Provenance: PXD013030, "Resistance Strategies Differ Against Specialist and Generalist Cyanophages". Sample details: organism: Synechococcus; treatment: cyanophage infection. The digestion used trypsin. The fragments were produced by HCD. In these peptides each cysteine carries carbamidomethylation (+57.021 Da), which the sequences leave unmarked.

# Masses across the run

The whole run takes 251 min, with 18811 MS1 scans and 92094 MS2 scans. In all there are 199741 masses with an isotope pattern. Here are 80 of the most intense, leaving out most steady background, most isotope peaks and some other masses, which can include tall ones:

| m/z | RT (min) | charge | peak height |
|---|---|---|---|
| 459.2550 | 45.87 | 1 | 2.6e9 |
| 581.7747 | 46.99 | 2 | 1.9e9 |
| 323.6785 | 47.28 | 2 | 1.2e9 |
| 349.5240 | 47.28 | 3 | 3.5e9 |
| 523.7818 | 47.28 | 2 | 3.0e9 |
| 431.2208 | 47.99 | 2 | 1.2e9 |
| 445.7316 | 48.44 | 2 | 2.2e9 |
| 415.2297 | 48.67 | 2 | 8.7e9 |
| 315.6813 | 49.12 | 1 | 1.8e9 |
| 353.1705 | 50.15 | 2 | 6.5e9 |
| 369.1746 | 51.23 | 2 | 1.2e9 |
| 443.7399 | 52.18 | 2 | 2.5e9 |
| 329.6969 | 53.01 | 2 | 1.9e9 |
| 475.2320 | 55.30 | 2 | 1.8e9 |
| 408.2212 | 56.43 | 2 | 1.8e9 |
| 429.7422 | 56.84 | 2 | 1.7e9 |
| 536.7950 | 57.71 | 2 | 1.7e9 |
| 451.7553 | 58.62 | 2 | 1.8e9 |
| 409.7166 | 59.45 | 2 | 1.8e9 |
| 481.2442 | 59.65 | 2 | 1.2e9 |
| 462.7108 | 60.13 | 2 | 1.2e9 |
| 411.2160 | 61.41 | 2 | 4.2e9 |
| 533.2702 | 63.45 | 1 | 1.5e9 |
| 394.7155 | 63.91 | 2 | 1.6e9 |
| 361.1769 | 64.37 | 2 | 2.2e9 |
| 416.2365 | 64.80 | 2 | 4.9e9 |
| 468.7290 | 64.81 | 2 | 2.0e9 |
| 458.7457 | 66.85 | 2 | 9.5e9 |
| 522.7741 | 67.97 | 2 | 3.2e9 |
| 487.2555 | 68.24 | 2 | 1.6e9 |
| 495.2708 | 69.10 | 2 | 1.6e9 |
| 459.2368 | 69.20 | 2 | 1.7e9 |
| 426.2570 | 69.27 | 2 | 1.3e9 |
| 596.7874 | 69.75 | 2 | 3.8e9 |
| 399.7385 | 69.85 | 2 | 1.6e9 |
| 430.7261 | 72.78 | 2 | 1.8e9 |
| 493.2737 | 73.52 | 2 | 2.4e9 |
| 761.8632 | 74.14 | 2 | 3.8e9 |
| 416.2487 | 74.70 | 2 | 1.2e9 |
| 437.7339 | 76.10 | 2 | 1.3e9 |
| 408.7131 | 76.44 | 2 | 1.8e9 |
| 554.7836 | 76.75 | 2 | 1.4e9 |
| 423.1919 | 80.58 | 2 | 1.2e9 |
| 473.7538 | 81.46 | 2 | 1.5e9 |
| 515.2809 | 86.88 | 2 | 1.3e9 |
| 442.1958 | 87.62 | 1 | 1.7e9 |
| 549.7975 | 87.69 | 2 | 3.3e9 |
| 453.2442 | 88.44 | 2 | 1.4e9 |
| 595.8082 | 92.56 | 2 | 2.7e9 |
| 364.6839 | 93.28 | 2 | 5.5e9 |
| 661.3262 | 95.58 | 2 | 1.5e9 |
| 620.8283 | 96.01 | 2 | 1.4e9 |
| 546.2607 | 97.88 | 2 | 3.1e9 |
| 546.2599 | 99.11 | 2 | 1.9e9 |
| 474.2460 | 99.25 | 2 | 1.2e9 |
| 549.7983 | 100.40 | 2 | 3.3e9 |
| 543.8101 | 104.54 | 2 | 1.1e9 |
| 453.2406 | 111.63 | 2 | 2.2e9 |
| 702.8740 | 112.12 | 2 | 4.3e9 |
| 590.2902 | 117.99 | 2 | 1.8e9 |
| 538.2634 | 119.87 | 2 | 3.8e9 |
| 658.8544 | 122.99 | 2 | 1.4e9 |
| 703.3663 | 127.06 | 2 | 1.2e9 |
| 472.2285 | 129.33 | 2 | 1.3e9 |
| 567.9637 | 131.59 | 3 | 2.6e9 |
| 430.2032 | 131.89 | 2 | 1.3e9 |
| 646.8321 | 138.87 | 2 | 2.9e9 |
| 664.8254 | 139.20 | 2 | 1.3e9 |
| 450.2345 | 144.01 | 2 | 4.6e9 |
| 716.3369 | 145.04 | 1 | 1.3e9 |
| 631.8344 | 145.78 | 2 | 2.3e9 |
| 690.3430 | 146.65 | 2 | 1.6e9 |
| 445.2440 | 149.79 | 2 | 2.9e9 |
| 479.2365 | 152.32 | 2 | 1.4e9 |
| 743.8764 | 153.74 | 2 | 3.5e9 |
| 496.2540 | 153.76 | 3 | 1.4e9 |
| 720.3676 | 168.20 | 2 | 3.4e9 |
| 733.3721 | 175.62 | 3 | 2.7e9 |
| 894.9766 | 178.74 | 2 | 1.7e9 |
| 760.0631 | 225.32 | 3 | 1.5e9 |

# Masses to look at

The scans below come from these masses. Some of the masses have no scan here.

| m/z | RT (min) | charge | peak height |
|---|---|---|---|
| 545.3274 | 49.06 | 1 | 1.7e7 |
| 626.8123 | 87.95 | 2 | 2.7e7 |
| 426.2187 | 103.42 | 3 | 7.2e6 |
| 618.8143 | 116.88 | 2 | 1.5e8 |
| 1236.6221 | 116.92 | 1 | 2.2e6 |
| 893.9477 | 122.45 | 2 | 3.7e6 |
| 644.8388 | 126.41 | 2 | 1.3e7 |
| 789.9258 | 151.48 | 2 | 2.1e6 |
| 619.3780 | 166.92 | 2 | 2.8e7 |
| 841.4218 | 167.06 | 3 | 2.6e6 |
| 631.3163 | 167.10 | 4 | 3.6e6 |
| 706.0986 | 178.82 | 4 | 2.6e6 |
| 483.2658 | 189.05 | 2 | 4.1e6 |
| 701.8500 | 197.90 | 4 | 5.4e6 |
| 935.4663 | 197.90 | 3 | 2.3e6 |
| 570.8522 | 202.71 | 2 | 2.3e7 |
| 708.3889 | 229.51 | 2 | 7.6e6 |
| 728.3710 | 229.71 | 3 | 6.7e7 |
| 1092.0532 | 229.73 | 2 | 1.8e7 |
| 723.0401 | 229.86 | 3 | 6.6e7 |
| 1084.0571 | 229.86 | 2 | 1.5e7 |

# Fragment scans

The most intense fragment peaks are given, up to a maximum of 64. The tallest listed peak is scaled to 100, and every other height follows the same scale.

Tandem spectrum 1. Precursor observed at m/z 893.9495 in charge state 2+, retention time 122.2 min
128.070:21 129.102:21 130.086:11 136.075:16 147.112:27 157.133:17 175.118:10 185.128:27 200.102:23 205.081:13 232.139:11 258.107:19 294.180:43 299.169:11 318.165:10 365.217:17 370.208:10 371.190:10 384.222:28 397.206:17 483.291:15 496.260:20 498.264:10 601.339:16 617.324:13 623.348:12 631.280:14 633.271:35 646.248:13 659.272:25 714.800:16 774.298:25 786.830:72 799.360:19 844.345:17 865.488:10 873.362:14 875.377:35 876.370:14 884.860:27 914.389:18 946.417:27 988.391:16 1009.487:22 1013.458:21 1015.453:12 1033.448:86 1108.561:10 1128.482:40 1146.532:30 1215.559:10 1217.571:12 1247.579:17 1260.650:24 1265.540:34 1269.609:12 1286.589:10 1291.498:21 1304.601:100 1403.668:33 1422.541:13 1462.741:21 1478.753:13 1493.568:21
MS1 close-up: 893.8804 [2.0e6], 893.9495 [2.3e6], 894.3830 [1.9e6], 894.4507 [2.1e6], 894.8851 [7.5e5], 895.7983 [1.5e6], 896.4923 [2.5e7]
Ion assignments: 175.12 is y1+ +R | 232.14 is y2+ +G | 875.38 is y8+ | 946.42 is y9+ +A | 1033.45 is y10+ +S | 1146.53 is y11+ +I | 1247.58 is y12+ +T | 1304.60 is y13+ +G | 1403.67 is y14+ +V | 185.13 is b2+ +AI | 384.22 is b4+ +AQ | 483.29 is b5+ +V | 1286.59 is y13-H2O+ | 623.35 is b7-H2O+ | 157.13 is a2+ | 299.17 is int(AQV)
Top hit: AIAQVGTISAGNDEEVGR - confident

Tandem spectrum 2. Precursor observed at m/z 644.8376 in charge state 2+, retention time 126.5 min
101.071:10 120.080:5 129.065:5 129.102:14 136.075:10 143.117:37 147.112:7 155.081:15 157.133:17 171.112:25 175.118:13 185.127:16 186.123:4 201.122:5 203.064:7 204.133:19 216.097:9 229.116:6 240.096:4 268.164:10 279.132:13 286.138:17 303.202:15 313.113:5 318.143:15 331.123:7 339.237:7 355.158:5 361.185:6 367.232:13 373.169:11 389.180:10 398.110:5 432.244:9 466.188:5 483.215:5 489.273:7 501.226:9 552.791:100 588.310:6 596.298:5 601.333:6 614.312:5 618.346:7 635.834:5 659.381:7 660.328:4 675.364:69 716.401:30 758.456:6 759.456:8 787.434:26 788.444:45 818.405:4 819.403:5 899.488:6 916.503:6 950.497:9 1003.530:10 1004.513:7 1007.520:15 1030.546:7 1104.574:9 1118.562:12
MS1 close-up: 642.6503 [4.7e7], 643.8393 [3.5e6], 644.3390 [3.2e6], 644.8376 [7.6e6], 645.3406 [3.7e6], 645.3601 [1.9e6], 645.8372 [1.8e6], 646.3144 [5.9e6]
Ion assignments: 147.11 is y1+ +K | 204.13 is y2+ +G | 303.20 is y3+ +V | 432.24 is y4+ +E | 618.35 is y6+ +SV | 675.36 is y7+ +G | 788.44 is y8+ +I | 916.50 is y9+ +Q | 1003.53 is y10+ +S | 1118.56 is y11+ +D | 171.11 is b2+ +GL | 286.14 is b3+ +D | 373.17 is b4+ +S | 501.23 is b5+ +Q | 614.31 is b6+ +I | 129.10 is y1-H2O+ | 186.12 is y2-H2O+ | 899.49 is y9-NH3+ | 355.16 is b4-H2O+ | 483.22 is b5-H2O+ | 596.30 is b6-H2O+ | 143.12 is a2+ | 635.83 is precursor-H2O++ | 201.12 is int(LD-CO) | 203.06 is int(DS) | 216.10 is int(SQ) | 229.12 is int(LD) | 313.11 is int(DSQ-H2O) | 331.12 is int(DSQ) | 101.07 is immonium Q
Top hit: GLDSQIGSVEVGK - confident

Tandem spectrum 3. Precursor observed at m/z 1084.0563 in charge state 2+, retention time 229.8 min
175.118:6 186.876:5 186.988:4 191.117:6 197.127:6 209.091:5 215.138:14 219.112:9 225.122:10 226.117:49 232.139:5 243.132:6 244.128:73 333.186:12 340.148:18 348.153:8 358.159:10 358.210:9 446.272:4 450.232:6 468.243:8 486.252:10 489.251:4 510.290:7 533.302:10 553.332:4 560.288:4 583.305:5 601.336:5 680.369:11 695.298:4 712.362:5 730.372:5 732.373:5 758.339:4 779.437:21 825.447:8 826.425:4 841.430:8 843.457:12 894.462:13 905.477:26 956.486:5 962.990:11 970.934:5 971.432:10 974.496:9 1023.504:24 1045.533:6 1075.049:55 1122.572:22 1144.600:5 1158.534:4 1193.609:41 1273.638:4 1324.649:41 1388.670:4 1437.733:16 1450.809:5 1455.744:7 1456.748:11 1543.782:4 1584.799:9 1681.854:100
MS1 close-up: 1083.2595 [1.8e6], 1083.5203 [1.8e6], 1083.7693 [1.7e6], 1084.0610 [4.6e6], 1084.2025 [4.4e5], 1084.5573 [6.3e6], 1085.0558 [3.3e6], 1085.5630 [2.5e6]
Ion assignments: 175.12 is y1+ +R | 232.14 is y2+ +G | 333.19 is y3+ +T | 446.27 is y4+ +I | 533.30 is y5+ +S | 680.37 is y6+ +F | 779.44 is y7+ +V | 894.46 is y8+ +D | 1023.50 is y9+ +E | 1122.57 is y10+ +V | 1193.61 is y11+ +A | 1324.65 is y12+ +M | 1437.73 is y13+ +L | 1584.80 is y14+ +F | 1681.85 is y15+ +P | 841.43 is y15++ | 905.48 is y16++ +K | 962.99 is y17++ +D | 243.13 is b2+ +EI | 358.16 is b3+ +D | 486.25 is b4+ +K | 583.31 is b5+ +P | 730.37 is b6+ +F | 843.46 is b7+ +L | 974.50 is b8+ +M | 1045.53 is b9+ +A | 1144.60 is b10+ +V | 1273.64 is b11+ +E | 1388.67 is b12+ +D | 225.12 is b2-H2O+ | 340.15 is b3-H2O+ | 468.24 is b4-H2O+ | 712.36 is b6-H2O+ | 825.45 is b7-H2O+ | 826.43 is b7-NH3+ | 956.49 is b8-H2O+ | 215.14 is a2+ | 1075.05 is precursor-H2O++ | 244.13 is int(DK) | 358.21 is int(PFL) | 489.25 is int(PFLM) | 560.29 is int(PFLMA)
Top hit: EIDKPFLMAVEDVFSITGR - confident

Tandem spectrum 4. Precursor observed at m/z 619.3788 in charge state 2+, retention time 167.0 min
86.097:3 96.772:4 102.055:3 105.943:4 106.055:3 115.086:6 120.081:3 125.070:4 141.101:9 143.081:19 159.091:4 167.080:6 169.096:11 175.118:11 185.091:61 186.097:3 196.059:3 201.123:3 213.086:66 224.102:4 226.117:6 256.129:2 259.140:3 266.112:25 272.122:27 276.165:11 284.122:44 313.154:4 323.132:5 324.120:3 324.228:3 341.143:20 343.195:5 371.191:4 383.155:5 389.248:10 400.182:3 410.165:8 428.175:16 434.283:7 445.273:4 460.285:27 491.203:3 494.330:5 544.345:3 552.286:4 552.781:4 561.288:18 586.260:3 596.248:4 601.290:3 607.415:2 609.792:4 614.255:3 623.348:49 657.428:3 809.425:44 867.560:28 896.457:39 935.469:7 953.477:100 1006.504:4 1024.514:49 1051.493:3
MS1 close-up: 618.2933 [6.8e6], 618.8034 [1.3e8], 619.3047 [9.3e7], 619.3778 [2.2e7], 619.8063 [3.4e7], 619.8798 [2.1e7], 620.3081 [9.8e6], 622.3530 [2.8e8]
Ion assignments: 445.27 is y4+ | 544.35 is y5+ +V | 657.43 is y6+ +I | 867.56 is y8+ +PI | 434.28 is y8++ | 143.08 is b2+ +AA | 272.12 is b3+ +E | 371.19 is b4+ +V | 125.07 is b2-H2O+ | 115.09 is a2+ | 343.20 is a4+ | 86.10 is immonium L/I | 102.06 is immonium E
Top hit: AAEVPIIVAINK - leaning / AAEVPLIVAINK - doubtful
The I/L forms fit the peaks equally well.

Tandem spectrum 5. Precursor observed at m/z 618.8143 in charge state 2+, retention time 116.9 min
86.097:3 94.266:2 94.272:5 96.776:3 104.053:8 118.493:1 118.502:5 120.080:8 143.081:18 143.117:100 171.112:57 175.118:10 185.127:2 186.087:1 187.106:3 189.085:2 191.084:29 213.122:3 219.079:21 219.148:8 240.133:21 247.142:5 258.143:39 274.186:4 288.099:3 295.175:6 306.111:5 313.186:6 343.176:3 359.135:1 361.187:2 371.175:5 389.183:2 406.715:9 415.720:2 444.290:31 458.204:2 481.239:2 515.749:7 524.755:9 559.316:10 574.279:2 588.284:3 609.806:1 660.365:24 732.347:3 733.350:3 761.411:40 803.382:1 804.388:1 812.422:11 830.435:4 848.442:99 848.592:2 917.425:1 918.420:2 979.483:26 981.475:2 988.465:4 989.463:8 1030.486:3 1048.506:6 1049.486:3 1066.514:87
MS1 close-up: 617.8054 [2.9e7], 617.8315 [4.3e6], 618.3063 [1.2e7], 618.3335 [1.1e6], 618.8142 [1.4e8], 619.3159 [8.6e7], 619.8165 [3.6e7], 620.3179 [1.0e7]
Ion assignments: 175.12 is y1+ +R | 274.19 is y2+ +V | 444.29 is y4+ +GL | 559.32 is y5+ +D | 660.37 is y6+ +T | 761.41 is y7+ +T | 848.44 is y8+ +S | 979.48 is y9+ +M | 1066.51 is y10+ +S | 171.11 is b2+ +AV | 258.14 is b3+ +S | 389.18 is b4+ +M | 830.44 is y8-H2O+ | 415.72 is y8-H2O++ | 481.24 is y9-H2O++ | 1048.51 is y10-H2O+ | 1049.49 is y10-NH3+ | 524.76 is y10-H2O++ | 240.13 is b3-H2O+ | 371.18 is b4-H2O+ | 458.20 is b5-H2O+ | 143.12 is a2+ | 361.19 is a4+ | 609.81 is precursor-H2O++ | 187.11 is int(VS) | 189.09 is int(ST) | 191.08 is int(SM-CO) | 219.08 is int(SM) | 288.10 is int(SMS-H2O) | 306.11 is int(SMS) | 86.10 is immonium L/I | 104.05 is immonium M
Top hit: AVSMSTTDGLVR - confident

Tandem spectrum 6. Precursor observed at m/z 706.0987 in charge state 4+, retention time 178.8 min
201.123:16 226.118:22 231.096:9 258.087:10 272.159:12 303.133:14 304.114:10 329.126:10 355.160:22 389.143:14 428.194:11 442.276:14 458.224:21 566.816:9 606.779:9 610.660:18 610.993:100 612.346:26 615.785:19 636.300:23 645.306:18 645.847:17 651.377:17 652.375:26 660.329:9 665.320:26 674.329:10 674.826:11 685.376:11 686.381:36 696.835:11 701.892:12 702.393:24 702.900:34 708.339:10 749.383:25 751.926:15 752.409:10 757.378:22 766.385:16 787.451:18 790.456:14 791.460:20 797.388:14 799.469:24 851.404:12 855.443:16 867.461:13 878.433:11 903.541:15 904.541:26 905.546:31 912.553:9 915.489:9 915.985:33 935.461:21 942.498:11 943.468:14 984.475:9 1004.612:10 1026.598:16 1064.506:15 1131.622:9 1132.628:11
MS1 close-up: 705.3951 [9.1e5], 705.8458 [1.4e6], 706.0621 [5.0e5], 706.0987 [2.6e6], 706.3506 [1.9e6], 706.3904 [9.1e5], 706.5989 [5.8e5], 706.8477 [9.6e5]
Ion assignments: 636.30 is y5+ | 749.38 is y6+ +L | 935.46 is y7+ +W | 1064.51 is y8+ +E | 645.31 is y10++ +PQ | 766.39 is b15++ | 943.47 is b18++ +PQE | 708.34 is b14-NH3++ | 757.38 is b15-H2O++
Top hit: AIPNTHLVMHGSSSVPQEWLDM[Oxidation]INK selected as M+1 - tentative

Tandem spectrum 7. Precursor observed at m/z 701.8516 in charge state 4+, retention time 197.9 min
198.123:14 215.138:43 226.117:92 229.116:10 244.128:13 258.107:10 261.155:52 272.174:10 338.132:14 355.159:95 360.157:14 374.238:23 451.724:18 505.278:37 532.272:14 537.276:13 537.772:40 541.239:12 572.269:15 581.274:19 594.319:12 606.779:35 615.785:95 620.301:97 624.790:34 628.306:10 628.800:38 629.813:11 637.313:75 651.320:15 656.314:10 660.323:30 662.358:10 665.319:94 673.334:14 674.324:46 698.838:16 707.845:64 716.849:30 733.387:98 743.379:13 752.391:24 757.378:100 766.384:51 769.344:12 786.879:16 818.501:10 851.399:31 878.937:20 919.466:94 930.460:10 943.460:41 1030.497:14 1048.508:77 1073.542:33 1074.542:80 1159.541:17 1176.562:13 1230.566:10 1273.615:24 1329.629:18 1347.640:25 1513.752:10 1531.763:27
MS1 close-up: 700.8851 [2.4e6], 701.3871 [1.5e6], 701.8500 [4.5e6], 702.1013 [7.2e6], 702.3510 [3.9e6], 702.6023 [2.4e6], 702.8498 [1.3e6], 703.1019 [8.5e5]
Ion assignments: 261.16 is y2+ +NK | 374.24 is y3+ +I | 505.28 is y4+ +M | 620.30 is y5+ +D | 733.39 is y6+ +L | 919.47 is y7+ +W | 1048.51 is y8+ +E | 1176.56 is y9+ +Q | 1273.62 is y10+ +P | 637.31 is y10++ | 629.81 is b12++ | 673.33 is b13++ +S | 716.85 is b14++ +S | 1531.76 is b15+ +V | 766.38 is b15++ | 878.94 is b17++ +PQ | 943.46 is b18++ +E | 1329.63 is b24++ | 244.13 is y2-NH3+ | 451.72 is y7-NH3++ | 1030.50 is y8-H2O+ | 1159.54 is y9-NH3+ | 628.31 is y10-H2O++ | 628.80 is y10-NH3++ | 707.85 is b14-H2O++ | 1513.75 is b15-H2O+ | 757.38 is b15-H2O++ | 198.12 is int(PQ-CO) | 226.12 is int(PQ) | 229.12 is int(LD) | 258.11 is int(QE) | 355.16 is int(PQE) | 360.16 is int(LDM) | 541.24 is int(PQEW) | 662.36 is int(PNTHLV) | 769.34 is int(PQEWLD)
Top hit: AIPNTHLVMHGSSSVPQEWLDMINK - confident

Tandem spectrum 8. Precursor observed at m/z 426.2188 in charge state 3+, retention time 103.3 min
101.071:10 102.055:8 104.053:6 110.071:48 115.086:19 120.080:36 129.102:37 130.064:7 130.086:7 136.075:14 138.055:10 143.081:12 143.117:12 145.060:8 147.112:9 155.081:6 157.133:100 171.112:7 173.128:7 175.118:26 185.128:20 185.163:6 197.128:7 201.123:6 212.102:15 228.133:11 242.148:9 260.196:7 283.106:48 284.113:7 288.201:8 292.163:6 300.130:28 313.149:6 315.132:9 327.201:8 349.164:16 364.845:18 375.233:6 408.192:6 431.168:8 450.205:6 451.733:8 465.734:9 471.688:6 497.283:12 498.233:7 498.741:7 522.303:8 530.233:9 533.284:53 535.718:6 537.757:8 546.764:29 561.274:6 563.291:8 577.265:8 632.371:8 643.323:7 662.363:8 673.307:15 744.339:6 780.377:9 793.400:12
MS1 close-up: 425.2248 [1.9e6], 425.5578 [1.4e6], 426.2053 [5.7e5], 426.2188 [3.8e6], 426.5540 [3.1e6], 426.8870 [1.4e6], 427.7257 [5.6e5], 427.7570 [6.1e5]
Ion assignments: 300.13 is y3+ +HGS | 431.17 is y4+ +M | 530.23 is y5+ +V | 643.32 is y6+ +L | 780.38 is y7+ +H | 498.23 is y9++ +NT | 546.76 is y10++ +P | 364.85 is y10+++ | 185.13 is b2+ +AI | 145.06 is y2-H2O+ | 537.76 is y10-H2O++ | 157.13 is a2+ | 313.15 is int(PNT) | 450.21 is int(PNTH) | 563.29 is int(PNTHL) | 662.36 is int(PNTHLV) | 104.05 is immonium M | 110.07 is immonium H
Top hit: AIPNTHLVMHGS - confident

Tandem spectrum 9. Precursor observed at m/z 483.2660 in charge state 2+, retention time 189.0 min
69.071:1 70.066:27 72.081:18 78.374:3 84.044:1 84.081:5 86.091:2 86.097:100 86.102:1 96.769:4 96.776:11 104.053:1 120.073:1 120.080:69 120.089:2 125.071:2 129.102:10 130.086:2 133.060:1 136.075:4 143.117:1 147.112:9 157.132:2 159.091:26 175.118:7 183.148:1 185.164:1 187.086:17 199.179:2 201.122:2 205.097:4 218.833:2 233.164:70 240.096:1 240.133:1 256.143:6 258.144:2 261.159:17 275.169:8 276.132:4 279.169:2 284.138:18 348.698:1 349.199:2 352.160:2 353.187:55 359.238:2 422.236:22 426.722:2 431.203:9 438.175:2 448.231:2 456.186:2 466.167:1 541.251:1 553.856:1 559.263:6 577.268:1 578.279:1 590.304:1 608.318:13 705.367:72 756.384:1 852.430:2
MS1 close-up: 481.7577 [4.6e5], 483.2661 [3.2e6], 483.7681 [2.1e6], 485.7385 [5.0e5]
Ion assignments: 147.11 is y1+ +K | 275.17 is y2+ +Q | 422.24 is y3+ +F | 608.32 is y4+ +W | 705.37 is y5+ +P | 353.19 is y5++ | 852.43 is y6+ +F | 426.72 is y6++ | 261.16 is b2+ +IF | 129.10 is y1-H2O+ | 130.09 is y1-NH3+ | 258.14 is y2-NH3+ | 590.30 is y4-H2O+ | 233.16 is a2+ | 256.14 is int(PW-CO) | 276.13 is int(FQ) | 284.14 is int(PW) | 431.20 is int(FPW) | 559.26 is int(PWFQ) | 70.07 is immonium P | 84.04 is immonium Q-NH3 | 84.08 is immonium K-NH3 | 86.10 is immonium L/I | 120.08 is immonium F | 159.09 is immonium W
Top hit: IFPWFQK - fairly confident

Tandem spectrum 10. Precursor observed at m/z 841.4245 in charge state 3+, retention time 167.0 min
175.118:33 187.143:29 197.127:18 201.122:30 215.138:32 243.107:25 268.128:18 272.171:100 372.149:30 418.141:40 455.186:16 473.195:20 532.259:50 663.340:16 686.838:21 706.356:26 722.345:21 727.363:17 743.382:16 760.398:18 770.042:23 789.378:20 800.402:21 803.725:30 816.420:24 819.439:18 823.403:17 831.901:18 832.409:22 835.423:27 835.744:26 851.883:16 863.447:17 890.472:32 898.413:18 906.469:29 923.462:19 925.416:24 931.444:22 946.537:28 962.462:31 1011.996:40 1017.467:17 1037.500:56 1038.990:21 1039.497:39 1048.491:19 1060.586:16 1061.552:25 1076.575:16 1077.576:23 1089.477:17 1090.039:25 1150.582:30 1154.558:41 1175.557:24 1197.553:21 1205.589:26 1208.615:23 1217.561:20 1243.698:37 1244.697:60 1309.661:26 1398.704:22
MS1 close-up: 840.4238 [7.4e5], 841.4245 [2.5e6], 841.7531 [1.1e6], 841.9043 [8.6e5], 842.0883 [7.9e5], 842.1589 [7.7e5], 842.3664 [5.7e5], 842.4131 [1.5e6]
Ion assignments: 760.40 is y6+ | 923.46 is y7+ +Y | 1037.50 is y8+ +N | 1150.58 is y9+ +L | 898.41 is y14++ | 962.46 is y15++ +K | 1012.00 is y16++ +V | 1090.04 is y18++ +GV | 1154.56 is y19++ +E | 770.04 is y19+++ | 803.73 is y20+++ +T | 215.14 is b2+ +IT | 686.84 is b12++ | 743.38 is b13++ +L | 800.40 is b14++ +N | 1038.99 is b18++ | 831.90 is y13-H2O++ | 197.13 is b2-H2O+ | 187.14 is a2+ | 835.42 is precursor-H2O+++ | 835.74 is precursor-NH3+++ | 832.41 is y13-H2O++ iso1 | 1039.50 is b18++ iso1
Top hit: ITEGVVKDEYTHLNYGQEWLK - confident

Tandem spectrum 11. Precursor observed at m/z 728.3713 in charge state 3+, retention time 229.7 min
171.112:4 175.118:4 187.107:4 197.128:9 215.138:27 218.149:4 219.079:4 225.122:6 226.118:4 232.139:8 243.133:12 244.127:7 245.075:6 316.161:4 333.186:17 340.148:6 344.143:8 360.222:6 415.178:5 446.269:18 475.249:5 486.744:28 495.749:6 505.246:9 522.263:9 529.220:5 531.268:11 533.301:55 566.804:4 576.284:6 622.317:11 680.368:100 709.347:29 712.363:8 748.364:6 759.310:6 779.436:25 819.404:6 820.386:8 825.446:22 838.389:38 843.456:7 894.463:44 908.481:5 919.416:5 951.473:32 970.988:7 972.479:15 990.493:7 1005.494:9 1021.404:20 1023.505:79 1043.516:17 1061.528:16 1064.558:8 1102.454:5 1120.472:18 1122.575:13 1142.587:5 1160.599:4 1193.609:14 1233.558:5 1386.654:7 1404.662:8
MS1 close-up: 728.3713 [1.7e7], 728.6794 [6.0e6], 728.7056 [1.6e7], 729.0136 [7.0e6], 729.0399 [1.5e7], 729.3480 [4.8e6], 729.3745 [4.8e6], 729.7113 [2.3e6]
Compared with scan 3, this peptide measures about 15.99 Da heavier. Shared peaks include scan 3's y4+, y5+, y6+, y7+, y8+, y9+, y10+ and y11+. Shifted by that mass, divided by the ion's charge: scan 3's b8+ to 990.49, b9+ to 1061.53, b10+ to 1160.60, b12+ to 1404.66, y17++ to 970.99.
Ion assignments: 175.12 is y1+ +R | 232.14 is y2+ +G | 333.19 is y3+ +T | 446.27 is y4+ +I | 533.30 is y5+ +S | 680.37 is y6+ +F | 779.44 is y7+ +V | 894.46 is y8+ +D | 1023.51 is y9+ +E | 1122.58 is y10+ +V | 1193.61 is y11+ +A | 970.99 is y17++ | 243.13 is b2+ +EI | 843.46 is b7+ | 990.49 is b8+ +M[Oxidation] | 495.75 is b8++ | 1061.53 is b9+ +A | 531.27 is b9++ | 1160.60 is b10+ +V | 1404.66 is b12+ +ED | 316.16 is y3-NH3+ | 1005.49 is y9-H2O+ | 225.12 is b2-H2O+ | 340.15 is b3-H2O+ | 712.36 is b6-H2O+ | 825.45 is b7-H2O+ | 972.48 is b8-H2O+ | 486.74 is b8-H2O++ | 1043.52 is b9-H2O+ | 522.26 is b9-H2O++ | 1142.59 is b10-H2O+ | 1386.65 is b12-H2O+ | 215.14 is a2+ | 171.11 is int(AV) | 219.08 is int(M[Oxidation]A) | 244.13 is int(DK) | 245.08 is int(ED) | 344.14 is int(VED) | 415.18 is int(AVED) | 505.25 is int(PFLM[Oxidation]) | 576.28 is int(PFLM[Oxidation]A)
Top hit: EIDKPFLM[Oxidation]AVEDVFSITGR - confident

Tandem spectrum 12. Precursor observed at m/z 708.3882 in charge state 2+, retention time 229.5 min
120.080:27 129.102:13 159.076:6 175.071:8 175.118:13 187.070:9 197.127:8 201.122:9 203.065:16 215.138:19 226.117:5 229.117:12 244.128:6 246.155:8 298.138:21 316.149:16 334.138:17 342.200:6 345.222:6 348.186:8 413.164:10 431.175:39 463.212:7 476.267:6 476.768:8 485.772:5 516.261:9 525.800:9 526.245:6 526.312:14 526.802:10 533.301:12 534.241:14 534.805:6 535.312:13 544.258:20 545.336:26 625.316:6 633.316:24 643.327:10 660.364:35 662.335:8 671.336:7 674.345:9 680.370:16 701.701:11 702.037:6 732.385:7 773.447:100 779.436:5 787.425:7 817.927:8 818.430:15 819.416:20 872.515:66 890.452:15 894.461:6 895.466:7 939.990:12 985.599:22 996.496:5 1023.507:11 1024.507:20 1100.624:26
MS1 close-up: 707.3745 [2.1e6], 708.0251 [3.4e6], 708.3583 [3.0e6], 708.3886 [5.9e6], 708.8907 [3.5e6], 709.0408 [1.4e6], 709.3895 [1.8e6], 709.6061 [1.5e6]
Ion assignments: 175.12 is y1+ +R | 246.16 is y2+ +A | 345.22 is y3+ +V | 545.34 is y5+ +SI | 660.36 is y6+ +D | 773.45 is y7+ +I | 872.52 is y8+ +V | 985.60 is y9+ +L | 1100.62 is y10+ +D | 203.07 is b2+ +DS | 316.15 is b3+ +L | 431.18 is b4+ +D | 544.26 is b5+ +L | 643.33 is b6+ +V | 298.14 is b3-H2O+ | 413.16 is b4-H2O+ | 526.25 is b5-H2O+ | 625.32 is b6-H2O+ | 175.07 is a2+ | 516.26 is a5+ | 201.12 is int(SL) | 229.12 is int(LD) | 342.20 is int(LDL)
Top hit: DSLDLVIDSIVAR - confident

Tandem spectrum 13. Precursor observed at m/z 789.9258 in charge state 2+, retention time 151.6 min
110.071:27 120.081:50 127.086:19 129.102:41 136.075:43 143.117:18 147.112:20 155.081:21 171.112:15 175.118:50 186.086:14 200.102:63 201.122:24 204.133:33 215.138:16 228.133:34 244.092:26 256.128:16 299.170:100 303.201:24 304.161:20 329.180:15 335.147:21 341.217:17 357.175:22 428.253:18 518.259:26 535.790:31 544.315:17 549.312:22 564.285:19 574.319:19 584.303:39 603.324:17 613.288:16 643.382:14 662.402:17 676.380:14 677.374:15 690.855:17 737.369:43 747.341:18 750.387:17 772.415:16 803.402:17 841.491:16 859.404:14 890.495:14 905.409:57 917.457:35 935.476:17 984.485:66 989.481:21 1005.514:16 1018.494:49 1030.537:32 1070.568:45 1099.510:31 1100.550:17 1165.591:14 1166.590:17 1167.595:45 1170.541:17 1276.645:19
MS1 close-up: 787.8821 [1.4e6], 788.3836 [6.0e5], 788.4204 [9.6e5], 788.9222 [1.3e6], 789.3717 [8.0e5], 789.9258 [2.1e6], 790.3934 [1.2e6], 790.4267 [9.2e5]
Ion assignments: 147.11 is y1+ +K | 204.13 is y2+ +G | 303.20 is y3+ +V | 574.32 is y6+ +AAE | 917.46 is y9+ +DID | 1030.54 is y10+ +I | 1167.60 is y11+ +H | 584.30 is y11++ | 200.10 is b2+ +AQ | 299.17 is b3+ +V | 549.31 is b5+ +IH | 662.40 is b6+ +I | 1276.65 is b12+ | 129.10 is y1-H2O+ | 341.22 is int(QVI) | 357.18 is int(AEVG) | 110.07 is immonium H
Top hit: AQVIHIDIDAAEVGK - confident

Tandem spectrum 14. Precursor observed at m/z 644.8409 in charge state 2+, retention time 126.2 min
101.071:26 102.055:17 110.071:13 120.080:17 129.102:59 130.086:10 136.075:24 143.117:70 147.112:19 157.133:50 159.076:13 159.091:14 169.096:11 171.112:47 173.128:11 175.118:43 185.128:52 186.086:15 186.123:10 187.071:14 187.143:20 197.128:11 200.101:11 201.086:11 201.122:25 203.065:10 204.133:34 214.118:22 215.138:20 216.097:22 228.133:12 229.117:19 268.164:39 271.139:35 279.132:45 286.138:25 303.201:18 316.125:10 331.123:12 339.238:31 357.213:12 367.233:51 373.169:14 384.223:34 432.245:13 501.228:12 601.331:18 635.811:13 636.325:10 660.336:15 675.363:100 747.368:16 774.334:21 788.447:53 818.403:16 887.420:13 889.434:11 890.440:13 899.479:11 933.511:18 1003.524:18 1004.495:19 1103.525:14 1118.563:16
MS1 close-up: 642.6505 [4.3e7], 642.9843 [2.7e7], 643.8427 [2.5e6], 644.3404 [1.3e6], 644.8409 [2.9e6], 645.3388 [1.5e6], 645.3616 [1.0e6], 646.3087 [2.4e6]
The same precursor as scan 2 and at about the same time. Recurring here: that scan's b5+, y1+, y2+, y3+, y4+, y7+, y8+ and y11+.
Ion assignments: 147.11 is y1+ +K | 204.13 is y2+ +G | 303.20 is y3+ +V | 432.25 is y4+ +E | 675.36 is y7+ +GSV | 788.45 is y8+ +I | 1118.56 is y11+ +DSQ | 171.11 is b2+ +GL | 286.14 is b3+ +D | 373.17 is b4+ +S | 501.23 is b5+ +Q | 129.10 is y1-H2O+ | 130.09 is y1-NH3+ | 186.12 is y2-H2O+ | 899.48 is y9-NH3+ | 143.12 is a2+ | 636.33 is precursor-NH3++ | 331.12 is int(DSQ) | 357.21 is int(IGSV) | 101.07 is immonium Q | 102.06 is immonium E
Top hit: GLDSQIGSVEVGK - confident

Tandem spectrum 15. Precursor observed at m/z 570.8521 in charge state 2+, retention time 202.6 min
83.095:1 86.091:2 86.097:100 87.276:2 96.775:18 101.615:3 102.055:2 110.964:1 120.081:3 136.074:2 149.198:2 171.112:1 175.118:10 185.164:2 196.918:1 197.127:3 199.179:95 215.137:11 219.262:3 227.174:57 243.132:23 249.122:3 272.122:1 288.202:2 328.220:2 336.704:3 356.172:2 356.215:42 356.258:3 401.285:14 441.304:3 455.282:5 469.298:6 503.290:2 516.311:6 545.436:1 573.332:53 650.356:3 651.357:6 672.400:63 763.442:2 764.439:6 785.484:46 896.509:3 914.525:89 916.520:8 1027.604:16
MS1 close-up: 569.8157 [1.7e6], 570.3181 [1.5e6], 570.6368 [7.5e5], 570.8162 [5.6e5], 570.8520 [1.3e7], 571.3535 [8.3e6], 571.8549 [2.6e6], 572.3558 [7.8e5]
Ion assignments: 175.12 is y1+ +R | 288.20 is y2+ +L | 401.29 is y3+ +I | 516.31 is y4+ +D | 573.33 is y5+ +G | 672.40 is y6+ +V | 336.70 is y6++ | 785.48 is y7+ +I | 914.53 is y8+ +E | 1027.60 is y9+ +L | 227.17 is b2+ +IL | 356.22 is b3+ +E | 469.30 is b4+ +I | 896.51 is y8-H2O+ | 199.18 is a2+ | 328.22 is a3+ | 441.30 is a4+ | 215.14 is int(LE-CO) | 243.13 is int(LE) | 272.12 is int(VGD) | 455.28 is int(LEIV) | 86.10 is immonium L/I | 102.06 is immonium E
Top hit: ILEIVGDILR - confident

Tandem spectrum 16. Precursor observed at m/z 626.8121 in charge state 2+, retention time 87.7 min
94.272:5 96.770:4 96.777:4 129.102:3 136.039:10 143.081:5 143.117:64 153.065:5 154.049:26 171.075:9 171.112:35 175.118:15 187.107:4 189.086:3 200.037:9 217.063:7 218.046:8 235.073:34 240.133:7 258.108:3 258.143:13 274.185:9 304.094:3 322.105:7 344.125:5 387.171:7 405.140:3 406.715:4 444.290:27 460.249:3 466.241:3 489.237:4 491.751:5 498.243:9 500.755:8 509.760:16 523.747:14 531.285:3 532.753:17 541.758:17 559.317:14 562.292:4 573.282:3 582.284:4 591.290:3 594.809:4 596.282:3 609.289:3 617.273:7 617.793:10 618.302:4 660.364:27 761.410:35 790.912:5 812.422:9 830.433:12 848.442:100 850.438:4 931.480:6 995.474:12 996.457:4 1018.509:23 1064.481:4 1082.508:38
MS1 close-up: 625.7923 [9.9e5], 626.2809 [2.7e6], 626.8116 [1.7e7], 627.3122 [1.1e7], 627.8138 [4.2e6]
Relative to scan 5, the neutral mass is about 16.00 Da heavier. Shared peaks include scan 5's b3+, y1+, y2+, y4+, y5+, y6+, y7+ and y8+. Shifted by that mass: scan 5's y9+ to 995.47, y10+ to 1082.51.
Ion assignments: 175.12 is y1+ +R | 274.19 is y2+ +V | 444.29 is y4+ +GL | 559.32 is y5+ +D | 660.36 is y6+ +T | 761.41 is y7+ +T | 848.44 is y8+ +S | 995.47 is y9+ +M[Oxidation] | 498.24 is y9++ | 1082.51 is y10+ +S | 541.76 is y10++ | 591.29 is y11++ +V | 171.11 is b2+ +AV | 258.14 is b3+ +S | 830.43 is y8-H2O+ | 931.48 is y9-CH4SO+ | 466.24 is y9-CH4SO++ | 489.24 is y9-H2O++ | 1018.51 is y10-CH4SO+ | 509.76 is y10-CH4SO++ | 532.75 is y10-H2O++ | 582.28 is y11-H2O++ | 240.13 is b3-H2O+ | 387.17 is b4-H2O+ | 143.12 is a2+ | 594.81 is precursor-CH4SO++ | 618.30 is precursor-NH3++ | 171.08 is int(ST-H2O) | 187.11 is int(VS) | 189.09 is int(ST) | 217.06 is int(SM[Oxidation]-H2O) | 235.07 is int(SM[Oxidation]) | 304.09 is int(SM[Oxidation]S-H2O) | 322.11 is int(SM[Oxidation]S)
Top hit: AVSM[Oxidation]STTDGLVR - confident

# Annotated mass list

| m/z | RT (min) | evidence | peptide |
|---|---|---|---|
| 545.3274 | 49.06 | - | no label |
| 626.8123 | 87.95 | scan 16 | AVSM[Oxidation]STTDGLVR |
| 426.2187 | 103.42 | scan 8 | AIPNTHLVMHGS |
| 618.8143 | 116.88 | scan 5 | AVSMSTTDGLVR |
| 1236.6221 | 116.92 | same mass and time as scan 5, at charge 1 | AVSMSTTDGLVR |
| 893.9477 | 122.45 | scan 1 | AIAQVGTISAGNDEEVGR |
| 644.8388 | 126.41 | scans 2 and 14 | GLDSQIGSVEVGK |
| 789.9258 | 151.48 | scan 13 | AQVIHIDIDAAEVGK |
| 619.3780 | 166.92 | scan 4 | AAEVPIIVAINK (I or L uncertain) |
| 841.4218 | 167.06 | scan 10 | ITEGVVKDEYTHLNYGQEWLK |
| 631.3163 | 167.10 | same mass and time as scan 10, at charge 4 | ITEGVVKDEYTHLNYGQEWLK |
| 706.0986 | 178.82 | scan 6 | AIPNTHLVMHGSSSVPQEWLDM[Oxidation]INK selected as M+1 (uncertain) |
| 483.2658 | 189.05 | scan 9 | IFPWFQK |
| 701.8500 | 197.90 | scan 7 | AIPNTHLVMHGSSSVPQEWLDMINK |
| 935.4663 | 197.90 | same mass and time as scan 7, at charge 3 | AIPNTHLVMHGSSSVPQEWLDMINK |
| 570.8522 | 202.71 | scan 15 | ILEIVGDILR |
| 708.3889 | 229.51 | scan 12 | DSLDLVIDSIVAR |
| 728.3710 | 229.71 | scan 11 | EIDKPFLM[Oxidation]AVEDVFSITGR |
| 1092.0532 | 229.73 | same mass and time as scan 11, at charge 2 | EIDKPFLM[Oxidation]AVEDVFSITGR |
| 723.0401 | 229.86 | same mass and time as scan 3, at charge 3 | EIDKPFLMAVEDVFSITGR |
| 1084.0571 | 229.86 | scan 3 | EIDKPFLMAVEDVFSITGR |